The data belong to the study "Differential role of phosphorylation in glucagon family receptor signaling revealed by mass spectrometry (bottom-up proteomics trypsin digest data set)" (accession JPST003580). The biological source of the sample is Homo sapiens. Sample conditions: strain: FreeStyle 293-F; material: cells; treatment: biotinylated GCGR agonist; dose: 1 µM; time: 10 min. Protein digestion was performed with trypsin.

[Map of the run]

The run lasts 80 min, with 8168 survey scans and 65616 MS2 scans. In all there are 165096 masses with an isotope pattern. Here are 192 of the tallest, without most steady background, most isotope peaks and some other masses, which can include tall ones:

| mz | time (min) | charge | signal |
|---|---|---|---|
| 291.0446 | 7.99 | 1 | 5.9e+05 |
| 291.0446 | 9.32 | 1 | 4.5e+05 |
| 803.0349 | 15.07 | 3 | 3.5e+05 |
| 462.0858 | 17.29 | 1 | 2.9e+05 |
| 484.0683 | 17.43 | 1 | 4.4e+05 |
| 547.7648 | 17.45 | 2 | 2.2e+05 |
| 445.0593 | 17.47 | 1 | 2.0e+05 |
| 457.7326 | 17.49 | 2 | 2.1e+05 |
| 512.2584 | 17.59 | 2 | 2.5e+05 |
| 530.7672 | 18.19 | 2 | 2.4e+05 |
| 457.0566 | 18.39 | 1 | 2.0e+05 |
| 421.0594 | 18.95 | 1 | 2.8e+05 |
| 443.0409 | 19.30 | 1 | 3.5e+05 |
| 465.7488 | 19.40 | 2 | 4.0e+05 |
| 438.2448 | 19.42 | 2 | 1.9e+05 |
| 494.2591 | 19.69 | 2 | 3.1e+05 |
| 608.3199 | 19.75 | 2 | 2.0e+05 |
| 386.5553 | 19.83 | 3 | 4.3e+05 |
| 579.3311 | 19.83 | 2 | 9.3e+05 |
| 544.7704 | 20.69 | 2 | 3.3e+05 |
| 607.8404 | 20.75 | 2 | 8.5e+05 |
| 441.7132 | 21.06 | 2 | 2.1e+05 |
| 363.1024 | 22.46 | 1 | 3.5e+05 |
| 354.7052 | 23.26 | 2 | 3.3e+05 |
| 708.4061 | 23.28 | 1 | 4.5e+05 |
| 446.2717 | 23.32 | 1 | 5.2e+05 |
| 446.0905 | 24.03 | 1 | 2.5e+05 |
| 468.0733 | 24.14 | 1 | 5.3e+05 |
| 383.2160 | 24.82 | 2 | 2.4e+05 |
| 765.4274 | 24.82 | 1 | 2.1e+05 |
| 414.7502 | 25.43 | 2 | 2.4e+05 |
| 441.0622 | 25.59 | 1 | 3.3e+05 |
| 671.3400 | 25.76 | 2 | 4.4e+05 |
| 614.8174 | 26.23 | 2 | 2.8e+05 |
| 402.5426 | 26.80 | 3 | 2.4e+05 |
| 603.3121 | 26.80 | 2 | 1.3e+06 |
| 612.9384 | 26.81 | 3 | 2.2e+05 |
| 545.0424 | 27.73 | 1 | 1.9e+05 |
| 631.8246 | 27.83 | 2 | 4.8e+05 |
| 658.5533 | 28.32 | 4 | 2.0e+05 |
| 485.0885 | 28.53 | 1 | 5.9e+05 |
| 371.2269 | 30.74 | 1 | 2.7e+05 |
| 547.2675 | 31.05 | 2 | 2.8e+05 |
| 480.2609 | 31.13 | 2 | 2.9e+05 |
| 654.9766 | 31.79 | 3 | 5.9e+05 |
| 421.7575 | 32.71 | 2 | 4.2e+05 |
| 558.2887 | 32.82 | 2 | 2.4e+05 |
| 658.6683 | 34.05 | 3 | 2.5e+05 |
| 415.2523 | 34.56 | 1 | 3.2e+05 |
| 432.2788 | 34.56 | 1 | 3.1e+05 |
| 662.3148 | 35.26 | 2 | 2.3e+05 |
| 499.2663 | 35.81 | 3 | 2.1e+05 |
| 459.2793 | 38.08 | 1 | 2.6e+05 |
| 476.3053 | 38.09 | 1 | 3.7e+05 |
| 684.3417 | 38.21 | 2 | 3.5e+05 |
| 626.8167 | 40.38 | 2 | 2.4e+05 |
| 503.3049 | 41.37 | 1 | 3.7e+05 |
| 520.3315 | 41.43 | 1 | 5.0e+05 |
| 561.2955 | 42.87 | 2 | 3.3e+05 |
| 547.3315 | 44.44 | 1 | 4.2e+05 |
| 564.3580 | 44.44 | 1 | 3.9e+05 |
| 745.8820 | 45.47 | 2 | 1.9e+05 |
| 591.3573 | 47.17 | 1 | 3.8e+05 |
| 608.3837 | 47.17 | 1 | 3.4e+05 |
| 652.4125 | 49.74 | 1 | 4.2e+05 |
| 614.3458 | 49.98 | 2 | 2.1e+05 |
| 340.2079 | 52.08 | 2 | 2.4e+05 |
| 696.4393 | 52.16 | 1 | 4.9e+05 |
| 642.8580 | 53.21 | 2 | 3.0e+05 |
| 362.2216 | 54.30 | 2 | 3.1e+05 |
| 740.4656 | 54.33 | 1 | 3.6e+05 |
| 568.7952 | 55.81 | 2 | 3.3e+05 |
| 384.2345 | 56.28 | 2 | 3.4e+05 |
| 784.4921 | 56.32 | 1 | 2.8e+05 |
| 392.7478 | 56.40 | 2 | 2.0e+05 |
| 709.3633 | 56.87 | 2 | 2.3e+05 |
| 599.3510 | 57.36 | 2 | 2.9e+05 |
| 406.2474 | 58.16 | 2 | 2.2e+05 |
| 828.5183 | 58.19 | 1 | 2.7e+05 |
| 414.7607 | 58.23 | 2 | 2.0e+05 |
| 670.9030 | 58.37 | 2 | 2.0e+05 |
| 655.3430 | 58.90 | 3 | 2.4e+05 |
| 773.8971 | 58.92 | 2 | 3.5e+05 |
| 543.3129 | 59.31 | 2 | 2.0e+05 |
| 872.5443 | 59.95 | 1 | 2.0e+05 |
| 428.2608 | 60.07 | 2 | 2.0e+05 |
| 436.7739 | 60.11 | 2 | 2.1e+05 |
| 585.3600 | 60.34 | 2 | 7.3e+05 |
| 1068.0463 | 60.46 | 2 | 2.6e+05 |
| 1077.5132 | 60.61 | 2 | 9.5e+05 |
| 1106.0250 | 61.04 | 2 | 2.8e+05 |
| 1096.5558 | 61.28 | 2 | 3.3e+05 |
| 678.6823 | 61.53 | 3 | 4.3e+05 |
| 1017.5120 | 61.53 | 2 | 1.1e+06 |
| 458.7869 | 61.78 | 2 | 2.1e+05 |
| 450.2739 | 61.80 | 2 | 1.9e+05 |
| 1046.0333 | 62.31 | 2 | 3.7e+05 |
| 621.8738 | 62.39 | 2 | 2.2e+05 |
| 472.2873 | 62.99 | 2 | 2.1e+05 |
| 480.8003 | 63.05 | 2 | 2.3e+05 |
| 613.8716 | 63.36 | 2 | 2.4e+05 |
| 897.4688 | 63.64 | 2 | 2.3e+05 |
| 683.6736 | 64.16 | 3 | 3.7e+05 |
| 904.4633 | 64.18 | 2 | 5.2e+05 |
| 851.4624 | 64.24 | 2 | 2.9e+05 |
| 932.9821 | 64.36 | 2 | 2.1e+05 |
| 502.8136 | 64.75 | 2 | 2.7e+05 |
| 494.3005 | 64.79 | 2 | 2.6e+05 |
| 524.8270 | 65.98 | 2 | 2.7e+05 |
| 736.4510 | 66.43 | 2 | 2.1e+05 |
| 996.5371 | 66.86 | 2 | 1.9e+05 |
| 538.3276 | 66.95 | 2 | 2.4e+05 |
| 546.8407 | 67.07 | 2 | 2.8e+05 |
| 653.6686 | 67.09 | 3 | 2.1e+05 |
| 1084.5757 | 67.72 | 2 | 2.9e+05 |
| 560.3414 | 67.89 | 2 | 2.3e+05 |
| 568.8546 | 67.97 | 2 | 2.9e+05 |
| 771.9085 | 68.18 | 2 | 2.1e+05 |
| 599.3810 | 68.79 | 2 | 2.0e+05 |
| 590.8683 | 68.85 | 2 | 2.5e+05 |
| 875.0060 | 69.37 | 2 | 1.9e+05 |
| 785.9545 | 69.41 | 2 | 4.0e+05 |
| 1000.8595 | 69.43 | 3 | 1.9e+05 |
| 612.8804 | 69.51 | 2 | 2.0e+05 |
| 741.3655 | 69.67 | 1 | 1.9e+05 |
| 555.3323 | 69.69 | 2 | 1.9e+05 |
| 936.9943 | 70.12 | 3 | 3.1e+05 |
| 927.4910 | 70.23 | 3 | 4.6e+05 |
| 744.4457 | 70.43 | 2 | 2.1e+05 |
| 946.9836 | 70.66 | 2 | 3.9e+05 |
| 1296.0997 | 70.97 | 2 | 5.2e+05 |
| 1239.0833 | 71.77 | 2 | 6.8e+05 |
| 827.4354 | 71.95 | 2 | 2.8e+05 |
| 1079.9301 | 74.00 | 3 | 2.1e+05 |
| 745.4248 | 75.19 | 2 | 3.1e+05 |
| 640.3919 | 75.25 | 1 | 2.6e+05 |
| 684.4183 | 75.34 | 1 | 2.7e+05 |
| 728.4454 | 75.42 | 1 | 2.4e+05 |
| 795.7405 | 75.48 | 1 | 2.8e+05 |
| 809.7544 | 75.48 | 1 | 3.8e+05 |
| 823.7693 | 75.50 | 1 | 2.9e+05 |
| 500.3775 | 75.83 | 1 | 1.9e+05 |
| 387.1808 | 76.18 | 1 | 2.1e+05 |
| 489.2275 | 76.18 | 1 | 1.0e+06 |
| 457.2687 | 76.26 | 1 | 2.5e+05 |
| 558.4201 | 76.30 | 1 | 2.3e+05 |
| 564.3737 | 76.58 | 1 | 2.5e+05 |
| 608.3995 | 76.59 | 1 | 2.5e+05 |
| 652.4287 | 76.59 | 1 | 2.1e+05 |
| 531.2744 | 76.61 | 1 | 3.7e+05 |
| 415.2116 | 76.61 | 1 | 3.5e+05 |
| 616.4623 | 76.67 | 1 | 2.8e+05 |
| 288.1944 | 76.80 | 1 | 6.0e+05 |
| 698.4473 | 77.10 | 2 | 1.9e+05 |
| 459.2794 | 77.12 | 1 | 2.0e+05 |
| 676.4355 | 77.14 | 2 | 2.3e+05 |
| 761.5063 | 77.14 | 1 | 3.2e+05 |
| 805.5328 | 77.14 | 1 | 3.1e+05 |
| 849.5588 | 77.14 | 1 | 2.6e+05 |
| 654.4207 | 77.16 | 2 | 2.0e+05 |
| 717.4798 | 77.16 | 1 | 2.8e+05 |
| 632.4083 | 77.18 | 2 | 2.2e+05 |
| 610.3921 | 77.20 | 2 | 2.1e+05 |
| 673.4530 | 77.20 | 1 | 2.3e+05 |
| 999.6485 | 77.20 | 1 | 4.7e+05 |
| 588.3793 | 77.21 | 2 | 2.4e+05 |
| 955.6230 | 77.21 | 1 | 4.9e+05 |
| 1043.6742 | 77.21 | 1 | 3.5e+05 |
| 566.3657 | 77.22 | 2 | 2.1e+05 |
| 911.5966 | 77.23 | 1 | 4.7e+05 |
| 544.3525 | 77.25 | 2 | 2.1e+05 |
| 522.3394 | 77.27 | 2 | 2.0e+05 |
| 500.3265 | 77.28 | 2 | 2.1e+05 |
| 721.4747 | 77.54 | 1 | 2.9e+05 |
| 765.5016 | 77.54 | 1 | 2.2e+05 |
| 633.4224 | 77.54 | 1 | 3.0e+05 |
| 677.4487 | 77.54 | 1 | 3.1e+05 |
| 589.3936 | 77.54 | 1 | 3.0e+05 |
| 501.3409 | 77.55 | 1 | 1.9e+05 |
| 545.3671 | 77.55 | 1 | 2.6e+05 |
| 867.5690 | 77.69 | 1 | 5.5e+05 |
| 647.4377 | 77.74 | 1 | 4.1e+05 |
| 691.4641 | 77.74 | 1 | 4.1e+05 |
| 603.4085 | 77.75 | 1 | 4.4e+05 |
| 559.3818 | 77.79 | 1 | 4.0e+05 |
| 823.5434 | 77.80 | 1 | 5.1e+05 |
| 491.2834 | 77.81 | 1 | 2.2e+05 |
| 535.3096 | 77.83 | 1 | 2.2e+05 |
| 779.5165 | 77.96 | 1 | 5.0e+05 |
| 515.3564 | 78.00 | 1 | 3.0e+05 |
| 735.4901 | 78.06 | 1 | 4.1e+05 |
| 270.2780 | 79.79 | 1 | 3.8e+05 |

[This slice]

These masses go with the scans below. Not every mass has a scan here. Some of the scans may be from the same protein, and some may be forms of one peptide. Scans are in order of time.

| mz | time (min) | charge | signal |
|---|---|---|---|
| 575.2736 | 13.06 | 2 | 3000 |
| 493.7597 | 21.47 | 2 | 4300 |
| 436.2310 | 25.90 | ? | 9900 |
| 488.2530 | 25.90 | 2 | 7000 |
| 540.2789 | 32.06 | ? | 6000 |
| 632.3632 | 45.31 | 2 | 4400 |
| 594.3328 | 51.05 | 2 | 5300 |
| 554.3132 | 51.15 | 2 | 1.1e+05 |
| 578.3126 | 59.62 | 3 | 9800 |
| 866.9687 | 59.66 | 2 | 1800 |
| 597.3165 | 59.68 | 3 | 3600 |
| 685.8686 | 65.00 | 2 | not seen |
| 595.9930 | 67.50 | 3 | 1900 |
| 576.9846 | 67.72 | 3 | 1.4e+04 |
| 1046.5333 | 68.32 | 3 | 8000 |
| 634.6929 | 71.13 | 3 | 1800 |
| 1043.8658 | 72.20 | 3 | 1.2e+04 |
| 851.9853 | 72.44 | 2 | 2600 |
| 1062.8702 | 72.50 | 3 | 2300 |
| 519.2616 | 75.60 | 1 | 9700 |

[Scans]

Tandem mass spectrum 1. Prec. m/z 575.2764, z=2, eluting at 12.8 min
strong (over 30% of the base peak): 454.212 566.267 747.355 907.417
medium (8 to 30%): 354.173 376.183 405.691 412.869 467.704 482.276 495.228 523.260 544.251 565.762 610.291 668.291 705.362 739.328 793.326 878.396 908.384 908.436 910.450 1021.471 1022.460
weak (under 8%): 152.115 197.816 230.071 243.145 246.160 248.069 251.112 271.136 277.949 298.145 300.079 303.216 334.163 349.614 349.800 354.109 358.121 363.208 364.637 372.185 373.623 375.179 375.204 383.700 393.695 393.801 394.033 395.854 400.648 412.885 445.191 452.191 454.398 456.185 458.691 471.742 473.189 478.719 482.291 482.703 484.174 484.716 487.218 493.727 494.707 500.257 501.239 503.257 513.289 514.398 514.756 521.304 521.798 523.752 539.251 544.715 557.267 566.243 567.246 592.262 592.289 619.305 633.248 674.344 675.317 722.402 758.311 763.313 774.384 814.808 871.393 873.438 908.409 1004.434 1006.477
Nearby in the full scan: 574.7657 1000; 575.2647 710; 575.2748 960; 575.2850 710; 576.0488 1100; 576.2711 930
Putative IDs: {"KNPAAYENDK": 0.99}
Source protein: Cytochrome b-c1 complex subunit 8 (UQCRQ, O14949)
Fragment annotation: 243.15 b2; 376.18 y3; 405.69 y7++; 454.21 y8++; 482.28 b5; 487.22 y4-H2O; 566.27 p-H2O++; 668.29 y5; 739.33 y6; 774.38 b7; 793.33 y7-NH3; 871.39 b8-NH3; 907.42 y8; 1004.43 y9-NH3; 1021.47 y9

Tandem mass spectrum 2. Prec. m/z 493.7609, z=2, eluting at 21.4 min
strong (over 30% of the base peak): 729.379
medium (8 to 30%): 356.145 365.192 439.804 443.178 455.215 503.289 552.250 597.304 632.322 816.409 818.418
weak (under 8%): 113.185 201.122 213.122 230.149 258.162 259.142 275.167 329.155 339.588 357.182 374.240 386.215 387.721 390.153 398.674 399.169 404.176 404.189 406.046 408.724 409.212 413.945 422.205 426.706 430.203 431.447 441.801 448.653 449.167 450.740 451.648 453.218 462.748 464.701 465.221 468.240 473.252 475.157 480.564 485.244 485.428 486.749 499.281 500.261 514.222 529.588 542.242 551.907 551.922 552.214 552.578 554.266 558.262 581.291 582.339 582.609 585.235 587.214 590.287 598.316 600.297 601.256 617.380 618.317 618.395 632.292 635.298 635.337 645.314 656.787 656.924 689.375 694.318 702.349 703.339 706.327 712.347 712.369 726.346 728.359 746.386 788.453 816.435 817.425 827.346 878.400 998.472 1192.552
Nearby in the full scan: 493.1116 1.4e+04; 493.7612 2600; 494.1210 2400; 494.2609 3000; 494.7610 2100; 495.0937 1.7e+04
Putative IDs: {"(+57.02)-LSPEEVQK": 0.90}
Source protein: Mitochondrial import inner membrane translocase subunit TIM16 (PAM16, Q9Y3D7) (or a close relative)
Fragment annotation: 230.15 a2; 275.17 y2; 356.15 PEE internal; 365.19 y6++; 374.24 y3; 443.18 SPEE internal; 455.22 PEEV internal; 485.24 p-NH3++; 503.29 y4; 632.32 y5; 712.35 b6; 729.38 y6; 816.41 y7

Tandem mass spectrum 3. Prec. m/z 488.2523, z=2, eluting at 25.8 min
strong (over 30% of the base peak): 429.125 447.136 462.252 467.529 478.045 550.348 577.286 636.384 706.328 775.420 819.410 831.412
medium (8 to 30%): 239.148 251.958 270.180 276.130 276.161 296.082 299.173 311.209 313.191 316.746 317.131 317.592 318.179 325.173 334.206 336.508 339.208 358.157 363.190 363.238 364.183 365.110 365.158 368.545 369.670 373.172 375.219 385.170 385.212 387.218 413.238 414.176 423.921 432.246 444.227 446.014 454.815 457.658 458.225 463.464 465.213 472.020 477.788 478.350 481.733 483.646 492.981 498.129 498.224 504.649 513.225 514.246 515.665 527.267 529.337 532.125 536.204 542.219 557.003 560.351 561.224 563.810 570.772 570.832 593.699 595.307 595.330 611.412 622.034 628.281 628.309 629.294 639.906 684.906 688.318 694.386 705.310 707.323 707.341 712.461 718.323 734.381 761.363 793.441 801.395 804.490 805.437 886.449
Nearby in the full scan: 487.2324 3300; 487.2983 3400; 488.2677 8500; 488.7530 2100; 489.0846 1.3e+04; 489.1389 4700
Putative IDs: {"(+57.02)-VLEDSDLK": 0.85}
Source protein: Endoplasmic reticulum chaperone BiP (HSPA5, P11021)
Fragment annotation: 270.18 b2; 358.16 LED internal; 375.22 y3; 447.14 EDSD internal; 462.25 y4; 514.25 b4; 577.29 y5; 688.32 y6-H2O; 706.33 y6; 801.40 y7-H2O; 819.41 y7

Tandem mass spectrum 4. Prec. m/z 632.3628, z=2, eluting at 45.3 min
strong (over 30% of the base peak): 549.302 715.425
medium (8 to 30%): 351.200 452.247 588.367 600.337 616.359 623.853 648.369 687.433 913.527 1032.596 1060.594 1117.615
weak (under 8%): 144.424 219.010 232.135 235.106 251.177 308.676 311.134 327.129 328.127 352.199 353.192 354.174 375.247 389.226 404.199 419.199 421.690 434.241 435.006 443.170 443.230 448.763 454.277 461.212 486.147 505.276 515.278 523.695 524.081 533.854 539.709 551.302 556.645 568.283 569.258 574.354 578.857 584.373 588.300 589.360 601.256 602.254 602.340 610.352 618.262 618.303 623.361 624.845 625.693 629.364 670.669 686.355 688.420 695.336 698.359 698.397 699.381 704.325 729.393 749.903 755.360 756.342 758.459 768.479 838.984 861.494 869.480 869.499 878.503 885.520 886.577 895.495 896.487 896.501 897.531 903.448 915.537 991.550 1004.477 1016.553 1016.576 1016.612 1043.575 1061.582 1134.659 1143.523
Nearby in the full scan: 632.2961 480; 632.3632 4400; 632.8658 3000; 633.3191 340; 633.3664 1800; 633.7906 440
Putative IDs: {"RFVNVVPTFGK": 0.99}
Source protein: Ubiquitin-like FUBI-ribosomal protein eS30 fusion protein (FAU, P62861)
Fragment annotation: 308.68 b5++; 351.20 y3; 375.25 a3; 434.24 y4-H2O; 452.25 y4; 549.30 y5; 616.36 b5; 623.36 p-H2O++; 623.85 p-NH3++; 648.37 y6; 687.43 a6; 698.40 b6-NH3; 715.43 b6; 861.49 y8; 896.50 b8-NH3; 913.53 b8; 1032.60 a9; 1043.58 b9-NH3; 1060.59 b9; 1117.62 b10

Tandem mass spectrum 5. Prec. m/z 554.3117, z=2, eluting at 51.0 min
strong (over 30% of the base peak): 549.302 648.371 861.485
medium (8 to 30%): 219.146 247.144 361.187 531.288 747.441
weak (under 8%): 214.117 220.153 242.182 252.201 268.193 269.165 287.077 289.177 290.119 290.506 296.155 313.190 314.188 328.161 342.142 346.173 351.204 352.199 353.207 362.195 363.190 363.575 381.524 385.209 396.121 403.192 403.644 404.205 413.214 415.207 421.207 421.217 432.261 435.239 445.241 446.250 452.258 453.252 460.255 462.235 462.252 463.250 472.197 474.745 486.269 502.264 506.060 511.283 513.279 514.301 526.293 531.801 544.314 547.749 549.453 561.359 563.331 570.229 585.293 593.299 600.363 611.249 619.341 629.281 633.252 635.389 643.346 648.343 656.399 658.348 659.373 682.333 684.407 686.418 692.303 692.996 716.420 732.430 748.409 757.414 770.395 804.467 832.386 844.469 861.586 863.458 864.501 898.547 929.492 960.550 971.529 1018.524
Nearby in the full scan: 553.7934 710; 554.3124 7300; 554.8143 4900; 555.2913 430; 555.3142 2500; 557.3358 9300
Relative to scan 4, the neutral mass is about 156.10 Da lighter. Shared peaks include that scan's y3, y5, y6 and y8. Moved by the same mass: scan 4's b5 to 460.26 (b4 here), b8 to 757.41 (b7 here).
Putative IDs: {"FVNVVPTFGK": 0.99}
Source protein: Ubiquitin-like FUBI-ribosomal protein eS30 fusion protein (FAU, P62861)
Fragment annotation: 214.12 VN internal; 219.15 a2; 247.14 b2; 346.17 PTF internal; 351.20 y3; 361.19 b3; 432.26 a4; 445.24 VPTF internal; 460.26 b4; 531.29 y5-H2O; 549.30 y5; 648.37 y6; 747.44 y7; 757.41 b7; 844.47 y8-NH3; 861.49 y8; 960.55 y9

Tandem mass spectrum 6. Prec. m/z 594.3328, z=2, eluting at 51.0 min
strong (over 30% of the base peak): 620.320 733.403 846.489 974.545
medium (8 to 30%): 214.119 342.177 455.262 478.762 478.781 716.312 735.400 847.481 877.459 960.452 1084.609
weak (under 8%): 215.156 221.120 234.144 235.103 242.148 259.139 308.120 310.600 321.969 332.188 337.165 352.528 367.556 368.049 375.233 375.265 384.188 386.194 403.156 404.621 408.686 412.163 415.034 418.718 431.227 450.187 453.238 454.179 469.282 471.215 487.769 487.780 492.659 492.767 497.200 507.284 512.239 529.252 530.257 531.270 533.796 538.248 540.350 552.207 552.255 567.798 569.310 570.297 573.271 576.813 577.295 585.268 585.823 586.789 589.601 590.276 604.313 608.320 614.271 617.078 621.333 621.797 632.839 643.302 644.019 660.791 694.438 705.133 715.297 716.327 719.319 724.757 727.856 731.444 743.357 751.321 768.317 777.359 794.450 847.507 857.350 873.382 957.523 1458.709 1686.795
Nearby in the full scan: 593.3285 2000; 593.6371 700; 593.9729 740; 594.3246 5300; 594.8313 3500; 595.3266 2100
Putative IDs: {"NVQILNMVTR": 0.99}
Source protein: Mitochondrial import inner membrane translocase subunit Tim23B (TIMM23B, Q5SRD1) (or a close relative)
Fragment annotation: 214.12 b2; 259.14 y2-NH3; 342.18 b3; 375.23 y3; 455.26 b4; 487.78 y8++; 585.82 p-NH3++; 620.32 y5; 733.40 y6; 846.49 y7; 957.52 y8-NH3; 974.55 y8

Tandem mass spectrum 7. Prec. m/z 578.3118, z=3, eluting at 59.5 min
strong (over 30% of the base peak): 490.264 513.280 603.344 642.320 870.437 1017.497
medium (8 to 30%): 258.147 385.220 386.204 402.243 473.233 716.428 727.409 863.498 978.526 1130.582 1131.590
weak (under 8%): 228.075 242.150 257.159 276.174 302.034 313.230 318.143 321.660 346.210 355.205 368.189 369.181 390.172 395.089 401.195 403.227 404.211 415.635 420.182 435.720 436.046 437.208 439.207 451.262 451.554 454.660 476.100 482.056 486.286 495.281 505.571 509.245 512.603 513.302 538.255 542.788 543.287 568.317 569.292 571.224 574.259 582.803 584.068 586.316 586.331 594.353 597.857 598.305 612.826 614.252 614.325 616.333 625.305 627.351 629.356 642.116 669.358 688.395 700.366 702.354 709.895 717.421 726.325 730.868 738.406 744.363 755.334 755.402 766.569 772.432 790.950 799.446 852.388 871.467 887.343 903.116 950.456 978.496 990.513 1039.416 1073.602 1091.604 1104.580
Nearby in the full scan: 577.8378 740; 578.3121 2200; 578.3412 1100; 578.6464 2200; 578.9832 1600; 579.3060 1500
Putative IDs: {"RLDQELDFILSQQK": 0.99}
Source protein: Nuclear pore glycoprotein p62 (NUP62, P37198)
Fragment annotation: 257.16 y2-H2O; 258.15 y2-NH3; 321.66 b5++; 368.19 b3-NH3; 385.22 b3; 386.20 y3-NH3; 403.23 y3; 435.72 b7++; 473.23 y4-NH3; 490.26 y4; 509.25 b8++; 513.28 b4; 586.32 y5-NH3; 603.34 y5; 614.33 a5; 625.31 b5-NH3; 642.32 b5; 716.43 y6; 727.41 a6; 755.40 b6; 863.50 y7; 870.44 b7; 978.53 y8; 1017.50 b8; 1073.60 y9-H2O; 1091.60 y9; 1130.58 b9

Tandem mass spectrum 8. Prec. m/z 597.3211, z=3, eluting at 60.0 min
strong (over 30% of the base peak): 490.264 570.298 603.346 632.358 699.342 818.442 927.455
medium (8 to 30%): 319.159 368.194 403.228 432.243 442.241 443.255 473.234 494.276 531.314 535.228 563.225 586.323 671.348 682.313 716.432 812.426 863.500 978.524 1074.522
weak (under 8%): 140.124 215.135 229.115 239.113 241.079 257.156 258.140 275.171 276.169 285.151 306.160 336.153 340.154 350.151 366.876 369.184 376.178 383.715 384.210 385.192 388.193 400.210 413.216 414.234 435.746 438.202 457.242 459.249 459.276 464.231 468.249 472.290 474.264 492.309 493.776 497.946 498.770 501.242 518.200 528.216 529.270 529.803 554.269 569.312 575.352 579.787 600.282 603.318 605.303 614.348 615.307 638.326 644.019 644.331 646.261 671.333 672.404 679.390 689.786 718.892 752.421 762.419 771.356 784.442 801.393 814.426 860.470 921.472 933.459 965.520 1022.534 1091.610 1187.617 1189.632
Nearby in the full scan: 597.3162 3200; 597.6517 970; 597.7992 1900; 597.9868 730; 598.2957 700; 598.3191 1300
Against scan 7, the neutral mass is about 57.03 Da heavier. Shared peaks include scan 7's y3, y4, y5, y6, y7, y8 and y9. Shifted by that mass: scan 7's b3 to 442.24, b4 to 570.30, b5 to 699.34, b6 to 812.43, b7 to 927.46.
Putative IDs: {"(+57.02)-RLDQELDFILSQQK": 0.65}
Source protein: Nuclear pore glycoprotein p62 (NUP62, P37198), if the peptide is right
Fragment annotation: 275.17 y2; 403.23 y3; 442.24 b3; 457.24 LSQQ internal; 464.23 b7++; 473.23 y4-NH3; 490.26 y4; 570.30 b4; 586.32 y5-NH3; 603.35 y5; 671.35 a5; 682.31 b5-NH3; 699.34 b5; 716.43 y6; 812.43 b6; 863.50 y7; 927.46 b7; 978.52 y8; 1074.52 b8; 1091.61 y9; 1187.62 b9

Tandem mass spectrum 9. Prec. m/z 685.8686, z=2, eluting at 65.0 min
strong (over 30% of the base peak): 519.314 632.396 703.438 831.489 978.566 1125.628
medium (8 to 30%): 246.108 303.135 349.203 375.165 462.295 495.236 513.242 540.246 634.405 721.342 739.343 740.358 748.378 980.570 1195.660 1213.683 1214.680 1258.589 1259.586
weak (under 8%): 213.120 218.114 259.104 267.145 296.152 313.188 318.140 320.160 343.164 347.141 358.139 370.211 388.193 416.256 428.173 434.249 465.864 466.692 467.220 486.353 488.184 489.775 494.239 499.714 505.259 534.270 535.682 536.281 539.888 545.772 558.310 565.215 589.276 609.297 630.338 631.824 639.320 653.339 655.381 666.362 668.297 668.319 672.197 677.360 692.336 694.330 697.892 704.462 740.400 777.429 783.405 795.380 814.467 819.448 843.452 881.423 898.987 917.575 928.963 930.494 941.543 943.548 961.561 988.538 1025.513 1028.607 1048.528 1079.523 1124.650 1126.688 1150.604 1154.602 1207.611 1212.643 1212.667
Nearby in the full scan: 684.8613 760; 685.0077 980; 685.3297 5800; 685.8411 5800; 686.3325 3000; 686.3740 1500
Putative IDs: {"(+57.02)-TSFFQALGITTK": 0.85}
Source protein: Large ribosomal subunit protein uL10 (RPLP0, P05388) (or a close relative)
Fragment annotation: 218.11 a2; 246.11 b2; 313.19 QAL internal; 349.20 y3; 370.21 QALG internal; 375.17 b3-H2O; 416.26 y8++; 462.30 y4; 494.24 FFQA internal; 519.31 y5; 540.25 b4; 632.40 y6; 668.30 b5; 677.36 p-NH3++; 703.44 y7; 721.34 b6-H2O; 739.34 b6; 814.47 y8-NH3; 831.49 y8; 978.57 y9; 1125.63 y10; 1207.61 b11-NH3; 1212.67 y11

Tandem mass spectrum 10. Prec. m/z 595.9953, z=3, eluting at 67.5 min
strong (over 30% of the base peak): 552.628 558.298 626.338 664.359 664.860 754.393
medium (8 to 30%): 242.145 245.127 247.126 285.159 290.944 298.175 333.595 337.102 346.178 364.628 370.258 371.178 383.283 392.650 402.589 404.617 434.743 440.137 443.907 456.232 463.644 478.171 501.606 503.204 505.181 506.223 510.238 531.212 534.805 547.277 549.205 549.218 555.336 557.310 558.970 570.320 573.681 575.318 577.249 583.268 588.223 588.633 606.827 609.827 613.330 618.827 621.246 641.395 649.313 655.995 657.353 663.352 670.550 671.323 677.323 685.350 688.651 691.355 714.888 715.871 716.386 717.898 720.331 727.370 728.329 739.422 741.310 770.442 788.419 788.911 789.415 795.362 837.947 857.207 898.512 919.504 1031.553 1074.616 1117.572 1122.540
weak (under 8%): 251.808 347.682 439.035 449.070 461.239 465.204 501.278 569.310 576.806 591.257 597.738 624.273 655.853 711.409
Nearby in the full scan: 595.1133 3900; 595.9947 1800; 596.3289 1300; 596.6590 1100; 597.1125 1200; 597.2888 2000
Putative IDs: {"LPFTPLSYIQGLSH(+57.02)R": 0.70}
Source protein: Calcium load-activated calcium channel (TMCO1, Q9UM00), if the peptide is right
Fragment annotation: 285.16 y4++; 298.18 PLS internal; 346.18 PFT internal; 456.23 y3; 461.24 PLSY internal; 558.30 y14+++; 569.31 y4; 606.83 y10-H2O++; 626.34 y5; 655.85 y11-NH3++; 664.36 y11++; 664.86 y11++ isotope; 714.89 y12++; 754.39 y6; 788.42 y13++; 919.50 b8; 1117.57 y9

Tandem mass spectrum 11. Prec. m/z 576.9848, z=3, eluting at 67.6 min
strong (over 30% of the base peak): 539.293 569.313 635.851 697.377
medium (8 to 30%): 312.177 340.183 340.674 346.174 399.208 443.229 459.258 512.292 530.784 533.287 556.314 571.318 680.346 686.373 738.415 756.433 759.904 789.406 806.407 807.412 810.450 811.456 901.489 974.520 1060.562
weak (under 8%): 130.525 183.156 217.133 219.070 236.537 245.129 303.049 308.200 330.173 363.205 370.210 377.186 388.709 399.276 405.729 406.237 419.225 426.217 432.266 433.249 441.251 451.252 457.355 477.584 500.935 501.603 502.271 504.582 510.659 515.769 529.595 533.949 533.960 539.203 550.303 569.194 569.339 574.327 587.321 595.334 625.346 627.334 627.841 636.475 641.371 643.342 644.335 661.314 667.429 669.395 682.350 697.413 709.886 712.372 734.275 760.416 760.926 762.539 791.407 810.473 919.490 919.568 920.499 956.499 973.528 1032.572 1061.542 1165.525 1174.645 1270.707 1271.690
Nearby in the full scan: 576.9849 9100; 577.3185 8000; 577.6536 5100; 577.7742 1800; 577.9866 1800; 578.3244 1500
Putative IDs: {"LPFTPLSYIQGLSHR": 0.98}
Source protein: Calcium load-activated calcium channel (TMCO1, Q9UM00)
Fragment annotation: 217.13 PF-CO internal; 245.13 PF internal; 312.18 y2; 340.18 y6-H2O++; 340.67 y6-NH3++; 346.17 PFT internal; 399.21 y3; 405.73 y7++; 441.25 b4-H2O; 443.23 PFTP internal; 459.26 b4; 512.29 y4; 530.78 y9++; 539.29 y14+++; 556.31 b5; 569.31 y5; 571.32 p-NH3+++; 587.32 y10++; 627.33 y11-NH3++; 627.84 y11-NH3++ isotope; 635.85 y11++; 643.34 PFTPLS internal; 669.40 b6; 680.35 y6-NH3; 686.37 y12++; 697.38 y6; 738.42 b7-H2O; 756.43 b7; 759.90 y13++; 810.45 y7; 901.49 b8-H2O; 919.49 b8; 920.50 b8 isotope; 956.50 y8-NH3; 973.53 y8; 1032.57 b9; 1060.56 y9; 1270.71 y11

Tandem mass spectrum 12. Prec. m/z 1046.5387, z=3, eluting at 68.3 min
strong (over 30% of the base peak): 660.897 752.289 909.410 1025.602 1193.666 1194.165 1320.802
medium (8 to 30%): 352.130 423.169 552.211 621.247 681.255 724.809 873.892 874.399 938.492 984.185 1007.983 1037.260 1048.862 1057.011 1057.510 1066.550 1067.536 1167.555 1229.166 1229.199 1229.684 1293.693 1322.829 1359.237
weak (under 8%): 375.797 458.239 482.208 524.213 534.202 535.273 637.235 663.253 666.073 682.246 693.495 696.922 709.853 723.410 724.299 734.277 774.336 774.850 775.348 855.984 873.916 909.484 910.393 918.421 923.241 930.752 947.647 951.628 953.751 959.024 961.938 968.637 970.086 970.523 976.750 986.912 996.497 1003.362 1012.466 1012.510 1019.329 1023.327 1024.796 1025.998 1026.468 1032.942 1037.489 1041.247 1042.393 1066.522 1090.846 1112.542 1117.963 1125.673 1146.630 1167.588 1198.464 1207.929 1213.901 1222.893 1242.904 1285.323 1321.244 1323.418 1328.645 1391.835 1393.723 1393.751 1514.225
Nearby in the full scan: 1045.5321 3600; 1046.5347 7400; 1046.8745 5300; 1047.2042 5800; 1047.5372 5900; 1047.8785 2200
Putative IDs: {"MGYAEEAPYDAIHVGAAAPVVPQALIDQLK": 0.90}
Source protein: Protein-L-isoaspartate(D-aspartate) O-methyltransferase (PCMT1, P22061)
Fragment annotation: 352.13 b3; 423.17 b4; 524.21 a5; 534.20 b5-H2O; 552.21 b5; 660.90 y12++; 663.25 b6-H2O; 681.26 b6; 723.41 y14-NH3++; 724.30 a7; 724.81 b13++; 734.28 b7-H2O; 752.29 b7; 774.34 b14++; 873.89 b17++; 874.40 b17++ isotope; 909.41 b18++; 1025.60 y9; 1057.01 b21++; 1057.51 b21++ isotope; 1193.67 y23++; 1194.17 y23++ isotope; 1198.46 b11; 1229.17 y24++; 1293.69 y25++; 1320.80 y12; 1391.84 y13; 1393.75 y27++

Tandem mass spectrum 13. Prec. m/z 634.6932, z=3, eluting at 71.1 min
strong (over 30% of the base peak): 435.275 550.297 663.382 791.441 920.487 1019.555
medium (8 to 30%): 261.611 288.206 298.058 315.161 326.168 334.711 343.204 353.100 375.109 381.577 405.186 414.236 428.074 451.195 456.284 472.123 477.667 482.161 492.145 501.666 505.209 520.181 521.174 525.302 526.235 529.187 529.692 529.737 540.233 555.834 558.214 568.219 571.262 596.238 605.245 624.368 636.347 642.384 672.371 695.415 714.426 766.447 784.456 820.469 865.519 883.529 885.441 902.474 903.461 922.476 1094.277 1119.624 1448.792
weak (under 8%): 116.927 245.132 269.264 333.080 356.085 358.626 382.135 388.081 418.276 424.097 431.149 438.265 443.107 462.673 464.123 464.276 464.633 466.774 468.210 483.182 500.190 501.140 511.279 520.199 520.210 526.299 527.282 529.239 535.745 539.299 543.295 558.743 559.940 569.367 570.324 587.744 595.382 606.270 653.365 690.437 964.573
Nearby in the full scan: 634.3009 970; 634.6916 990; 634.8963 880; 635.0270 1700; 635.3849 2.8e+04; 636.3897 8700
Putative IDs: {"LQTLISGAVVEQLDFLR": 0.99}
Source protein: Phosphorylase b kinase regulatory subunit beta (PHKB, Q93100)
Fragment annotation: 288.21 y2; 326.17 b3-NH3; 343.20 b3; 435.28 y3; 438.27 b4-H2O; 456.28 b4; 550.30 y4; 569.37 b5; 663.38 y5; 695.42 b7-H2O; 766.45 b8-H2O; 784.46 b8; 791.44 y6; 865.52 b9-H2O; 883.53 b9; 902.47 y7-H2O; 903.46 y7-NH3; 920.49 y7; 964.57 b10-H2O; 1019.56 y8

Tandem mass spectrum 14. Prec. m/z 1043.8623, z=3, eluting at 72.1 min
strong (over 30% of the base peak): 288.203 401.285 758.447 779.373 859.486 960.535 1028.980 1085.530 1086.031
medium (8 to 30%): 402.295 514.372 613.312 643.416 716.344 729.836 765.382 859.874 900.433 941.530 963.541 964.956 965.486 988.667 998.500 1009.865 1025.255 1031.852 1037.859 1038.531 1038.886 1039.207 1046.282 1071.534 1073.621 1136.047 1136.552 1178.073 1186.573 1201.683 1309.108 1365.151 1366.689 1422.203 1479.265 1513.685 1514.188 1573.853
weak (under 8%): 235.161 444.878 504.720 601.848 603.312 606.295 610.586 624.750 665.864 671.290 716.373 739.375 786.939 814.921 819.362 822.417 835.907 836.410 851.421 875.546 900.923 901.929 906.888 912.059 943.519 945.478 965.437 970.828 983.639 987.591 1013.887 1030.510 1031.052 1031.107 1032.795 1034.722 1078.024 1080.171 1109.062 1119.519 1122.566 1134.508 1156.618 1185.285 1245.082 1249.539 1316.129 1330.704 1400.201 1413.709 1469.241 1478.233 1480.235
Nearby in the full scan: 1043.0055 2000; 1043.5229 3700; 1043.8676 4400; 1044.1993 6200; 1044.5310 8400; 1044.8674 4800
Putative IDs: {"SSRPEFDWQDPLVLEEQLTTDEILIR": 0.99}
Source protein: Glutaryl-CoA dehydrogenase, mitochondrial (GCDH, Q92947)
Fragment annotation: 288.20 y2; 401.29 y3; 514.37 y4; 643.42 y5; 665.86 y11++; 729.84 b12++; 758.45 y6; 779.37 b13++; 786.94 y13++; 819.36 b7; 835.91 b14++; 836.41 b14++ isotope; 859.49 y7; 900.43 b15++; 941.53 y16++; 943.52 y8-NH3; 960.54 y8; 964.96 b16++; 1028.98 b17++; 1037.86 p-H2O+++; 1073.62 y9; 1085.53 b18++; 1086.03 b18++ isotope; 1136.05 b19++; 1136.55 b19++ isotope; 1178.07 b20-NH3++; 1186.57 b20++; 1201.68 y10; 1330.70 y11; 1365.15 b23++; 1400.20 y23++; 1469.24 b25-H2O++; 1478.23 b25++

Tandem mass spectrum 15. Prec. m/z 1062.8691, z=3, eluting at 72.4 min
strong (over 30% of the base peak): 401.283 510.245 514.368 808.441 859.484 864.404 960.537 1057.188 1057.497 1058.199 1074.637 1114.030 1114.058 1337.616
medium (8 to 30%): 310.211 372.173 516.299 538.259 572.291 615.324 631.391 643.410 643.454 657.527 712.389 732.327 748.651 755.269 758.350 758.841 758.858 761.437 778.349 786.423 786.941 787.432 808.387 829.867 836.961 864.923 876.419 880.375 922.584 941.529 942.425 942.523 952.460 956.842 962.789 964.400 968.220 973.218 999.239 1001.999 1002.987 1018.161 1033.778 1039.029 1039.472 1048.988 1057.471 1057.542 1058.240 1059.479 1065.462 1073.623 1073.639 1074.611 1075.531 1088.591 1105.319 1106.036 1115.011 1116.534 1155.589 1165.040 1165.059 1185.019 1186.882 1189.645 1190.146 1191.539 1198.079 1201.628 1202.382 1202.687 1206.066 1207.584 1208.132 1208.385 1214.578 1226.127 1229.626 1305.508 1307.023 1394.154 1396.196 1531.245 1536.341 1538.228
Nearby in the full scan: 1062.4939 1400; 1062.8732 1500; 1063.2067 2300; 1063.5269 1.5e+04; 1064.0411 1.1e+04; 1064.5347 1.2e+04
Putative IDs: {"(+57.02)-SSRPEFDWQDPLVLEEQLTTDEILIR": 0.35}
Source protein: Glutaryl-CoA dehydrogenase, mitochondrial (GCDH, Q92947), if the peptide is right
Fragment annotation: 310.21 PLV internal; 372.17 b6-H2O++; 401.28 y3; 514.37 y4; 643.41 y5; 758.35 b12++; 758.86 b12++ isotope; 786.94 y13++; 859.48 y7; 941.53 y16++; 942.52 y8-H2O; 960.54 y8; 1048.99 b17-NH3++; 1057.19 p-NH3+++; 1057.50 b17++; 1073.62 y9; 1114.03 b18++; 1206.07 b20-H2O++

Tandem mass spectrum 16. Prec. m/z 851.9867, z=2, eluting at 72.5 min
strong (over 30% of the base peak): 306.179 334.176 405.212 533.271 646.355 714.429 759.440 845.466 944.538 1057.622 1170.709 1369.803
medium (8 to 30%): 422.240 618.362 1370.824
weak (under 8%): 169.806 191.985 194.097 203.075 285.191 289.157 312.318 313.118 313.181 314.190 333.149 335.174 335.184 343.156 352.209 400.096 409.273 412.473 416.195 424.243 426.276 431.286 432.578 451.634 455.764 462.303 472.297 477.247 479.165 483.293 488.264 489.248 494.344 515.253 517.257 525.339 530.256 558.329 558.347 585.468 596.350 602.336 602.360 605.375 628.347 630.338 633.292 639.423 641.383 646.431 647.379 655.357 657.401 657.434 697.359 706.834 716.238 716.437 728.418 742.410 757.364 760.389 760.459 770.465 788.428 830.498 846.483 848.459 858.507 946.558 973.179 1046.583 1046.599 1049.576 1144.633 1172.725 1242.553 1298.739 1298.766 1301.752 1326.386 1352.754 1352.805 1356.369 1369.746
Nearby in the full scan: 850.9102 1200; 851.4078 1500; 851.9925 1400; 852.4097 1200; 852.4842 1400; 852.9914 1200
Putative IDs: {"(+57.02)-YLAQIIVMGVQVVGR": 0.70}
Source protein: Mitochondrial import inner membrane translocase subunit TIM16 (PAM16, Q9Y3D7) (or a close relative), if the peptide is right
Fragment annotation: 306.18 a2; 334.18 b2; 405.21 b3; 416.20 MGVQ internal; 515.25 b4-H2O; 533.27 b4; 558.33 y5; 618.36 a5; 628.35 b5-H2O; 641.38 y12-NH3++; 646.36 b5; 657.40 y6; 714.43 y7; 742.41 b6-NH3; 759.44 b6; 845.47 y8; 858.51 b7; 944.54 y9; 1046.58 b9; 1057.62 y10; 1170.71 y11; 1298.77 y12; 1352.75 y13-NH3; 1369.80 y13

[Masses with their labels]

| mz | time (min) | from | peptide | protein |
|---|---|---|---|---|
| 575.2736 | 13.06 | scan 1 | KNPAAYENDK | UQCRQ |
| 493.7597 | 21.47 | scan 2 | (+57.02)-LSPEEVQK | PAM16 (or a close relative) |
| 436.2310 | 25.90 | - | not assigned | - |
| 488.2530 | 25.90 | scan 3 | (+57.02)-VLEDSDLK | HSPA5 |
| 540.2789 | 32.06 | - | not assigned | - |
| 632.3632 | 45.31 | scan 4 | RFVNVVPTFGK | FAU |
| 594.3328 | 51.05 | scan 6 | NVQILNMVTR | TIMM23B (or a close relative) |
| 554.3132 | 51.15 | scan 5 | FVNVVPTFGK | FAU |
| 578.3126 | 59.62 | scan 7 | RLDQELDFILSQQK | NUP62 |
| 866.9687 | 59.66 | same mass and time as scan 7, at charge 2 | RLDQELDFILSQQK | NUP62 |
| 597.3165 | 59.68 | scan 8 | (+57.02)-RLDQELDFILSQQK (uncertain) | NUP62, if the peptide is right |
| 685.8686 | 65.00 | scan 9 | (+57.02)-TSFFQALGITTK | RPLP0 (or a close relative) |
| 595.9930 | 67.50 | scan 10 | LPFTPLSYIQGLSH(+57.02)R (uncertain) | TMCO1, if the peptide is right |
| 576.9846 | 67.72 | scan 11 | LPFTPLSYIQGLSHR | TMCO1 |
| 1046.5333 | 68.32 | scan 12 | MGYAEEAPYDAIHVGAAAPVVPQALIDQLK | PCMT1 |
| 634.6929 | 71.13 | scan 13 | LQTLISGAVVEQLDFLR | PHKB |
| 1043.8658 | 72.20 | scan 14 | SSRPEFDWQDPLVLEEQLTTDEILIR | GCDH |
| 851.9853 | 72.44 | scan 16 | (+57.02)-YLAQIIVMGVQVVGR (uncertain) | PAM16 (or a close relative), if the peptide is right |
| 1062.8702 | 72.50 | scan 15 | (+57.02)-SSRPEFDWQDPLVLEEQLTTDEILIR (only a guess) | GCDH, if the peptide is right |
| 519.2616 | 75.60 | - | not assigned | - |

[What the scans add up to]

- Scans 4 and 5: 2 peptides of Ubiquitin-like FUBI-ribosomal protein eS30 fusion protein (FAU, P62861). These scans cover residues 115-125 of its 133 residues.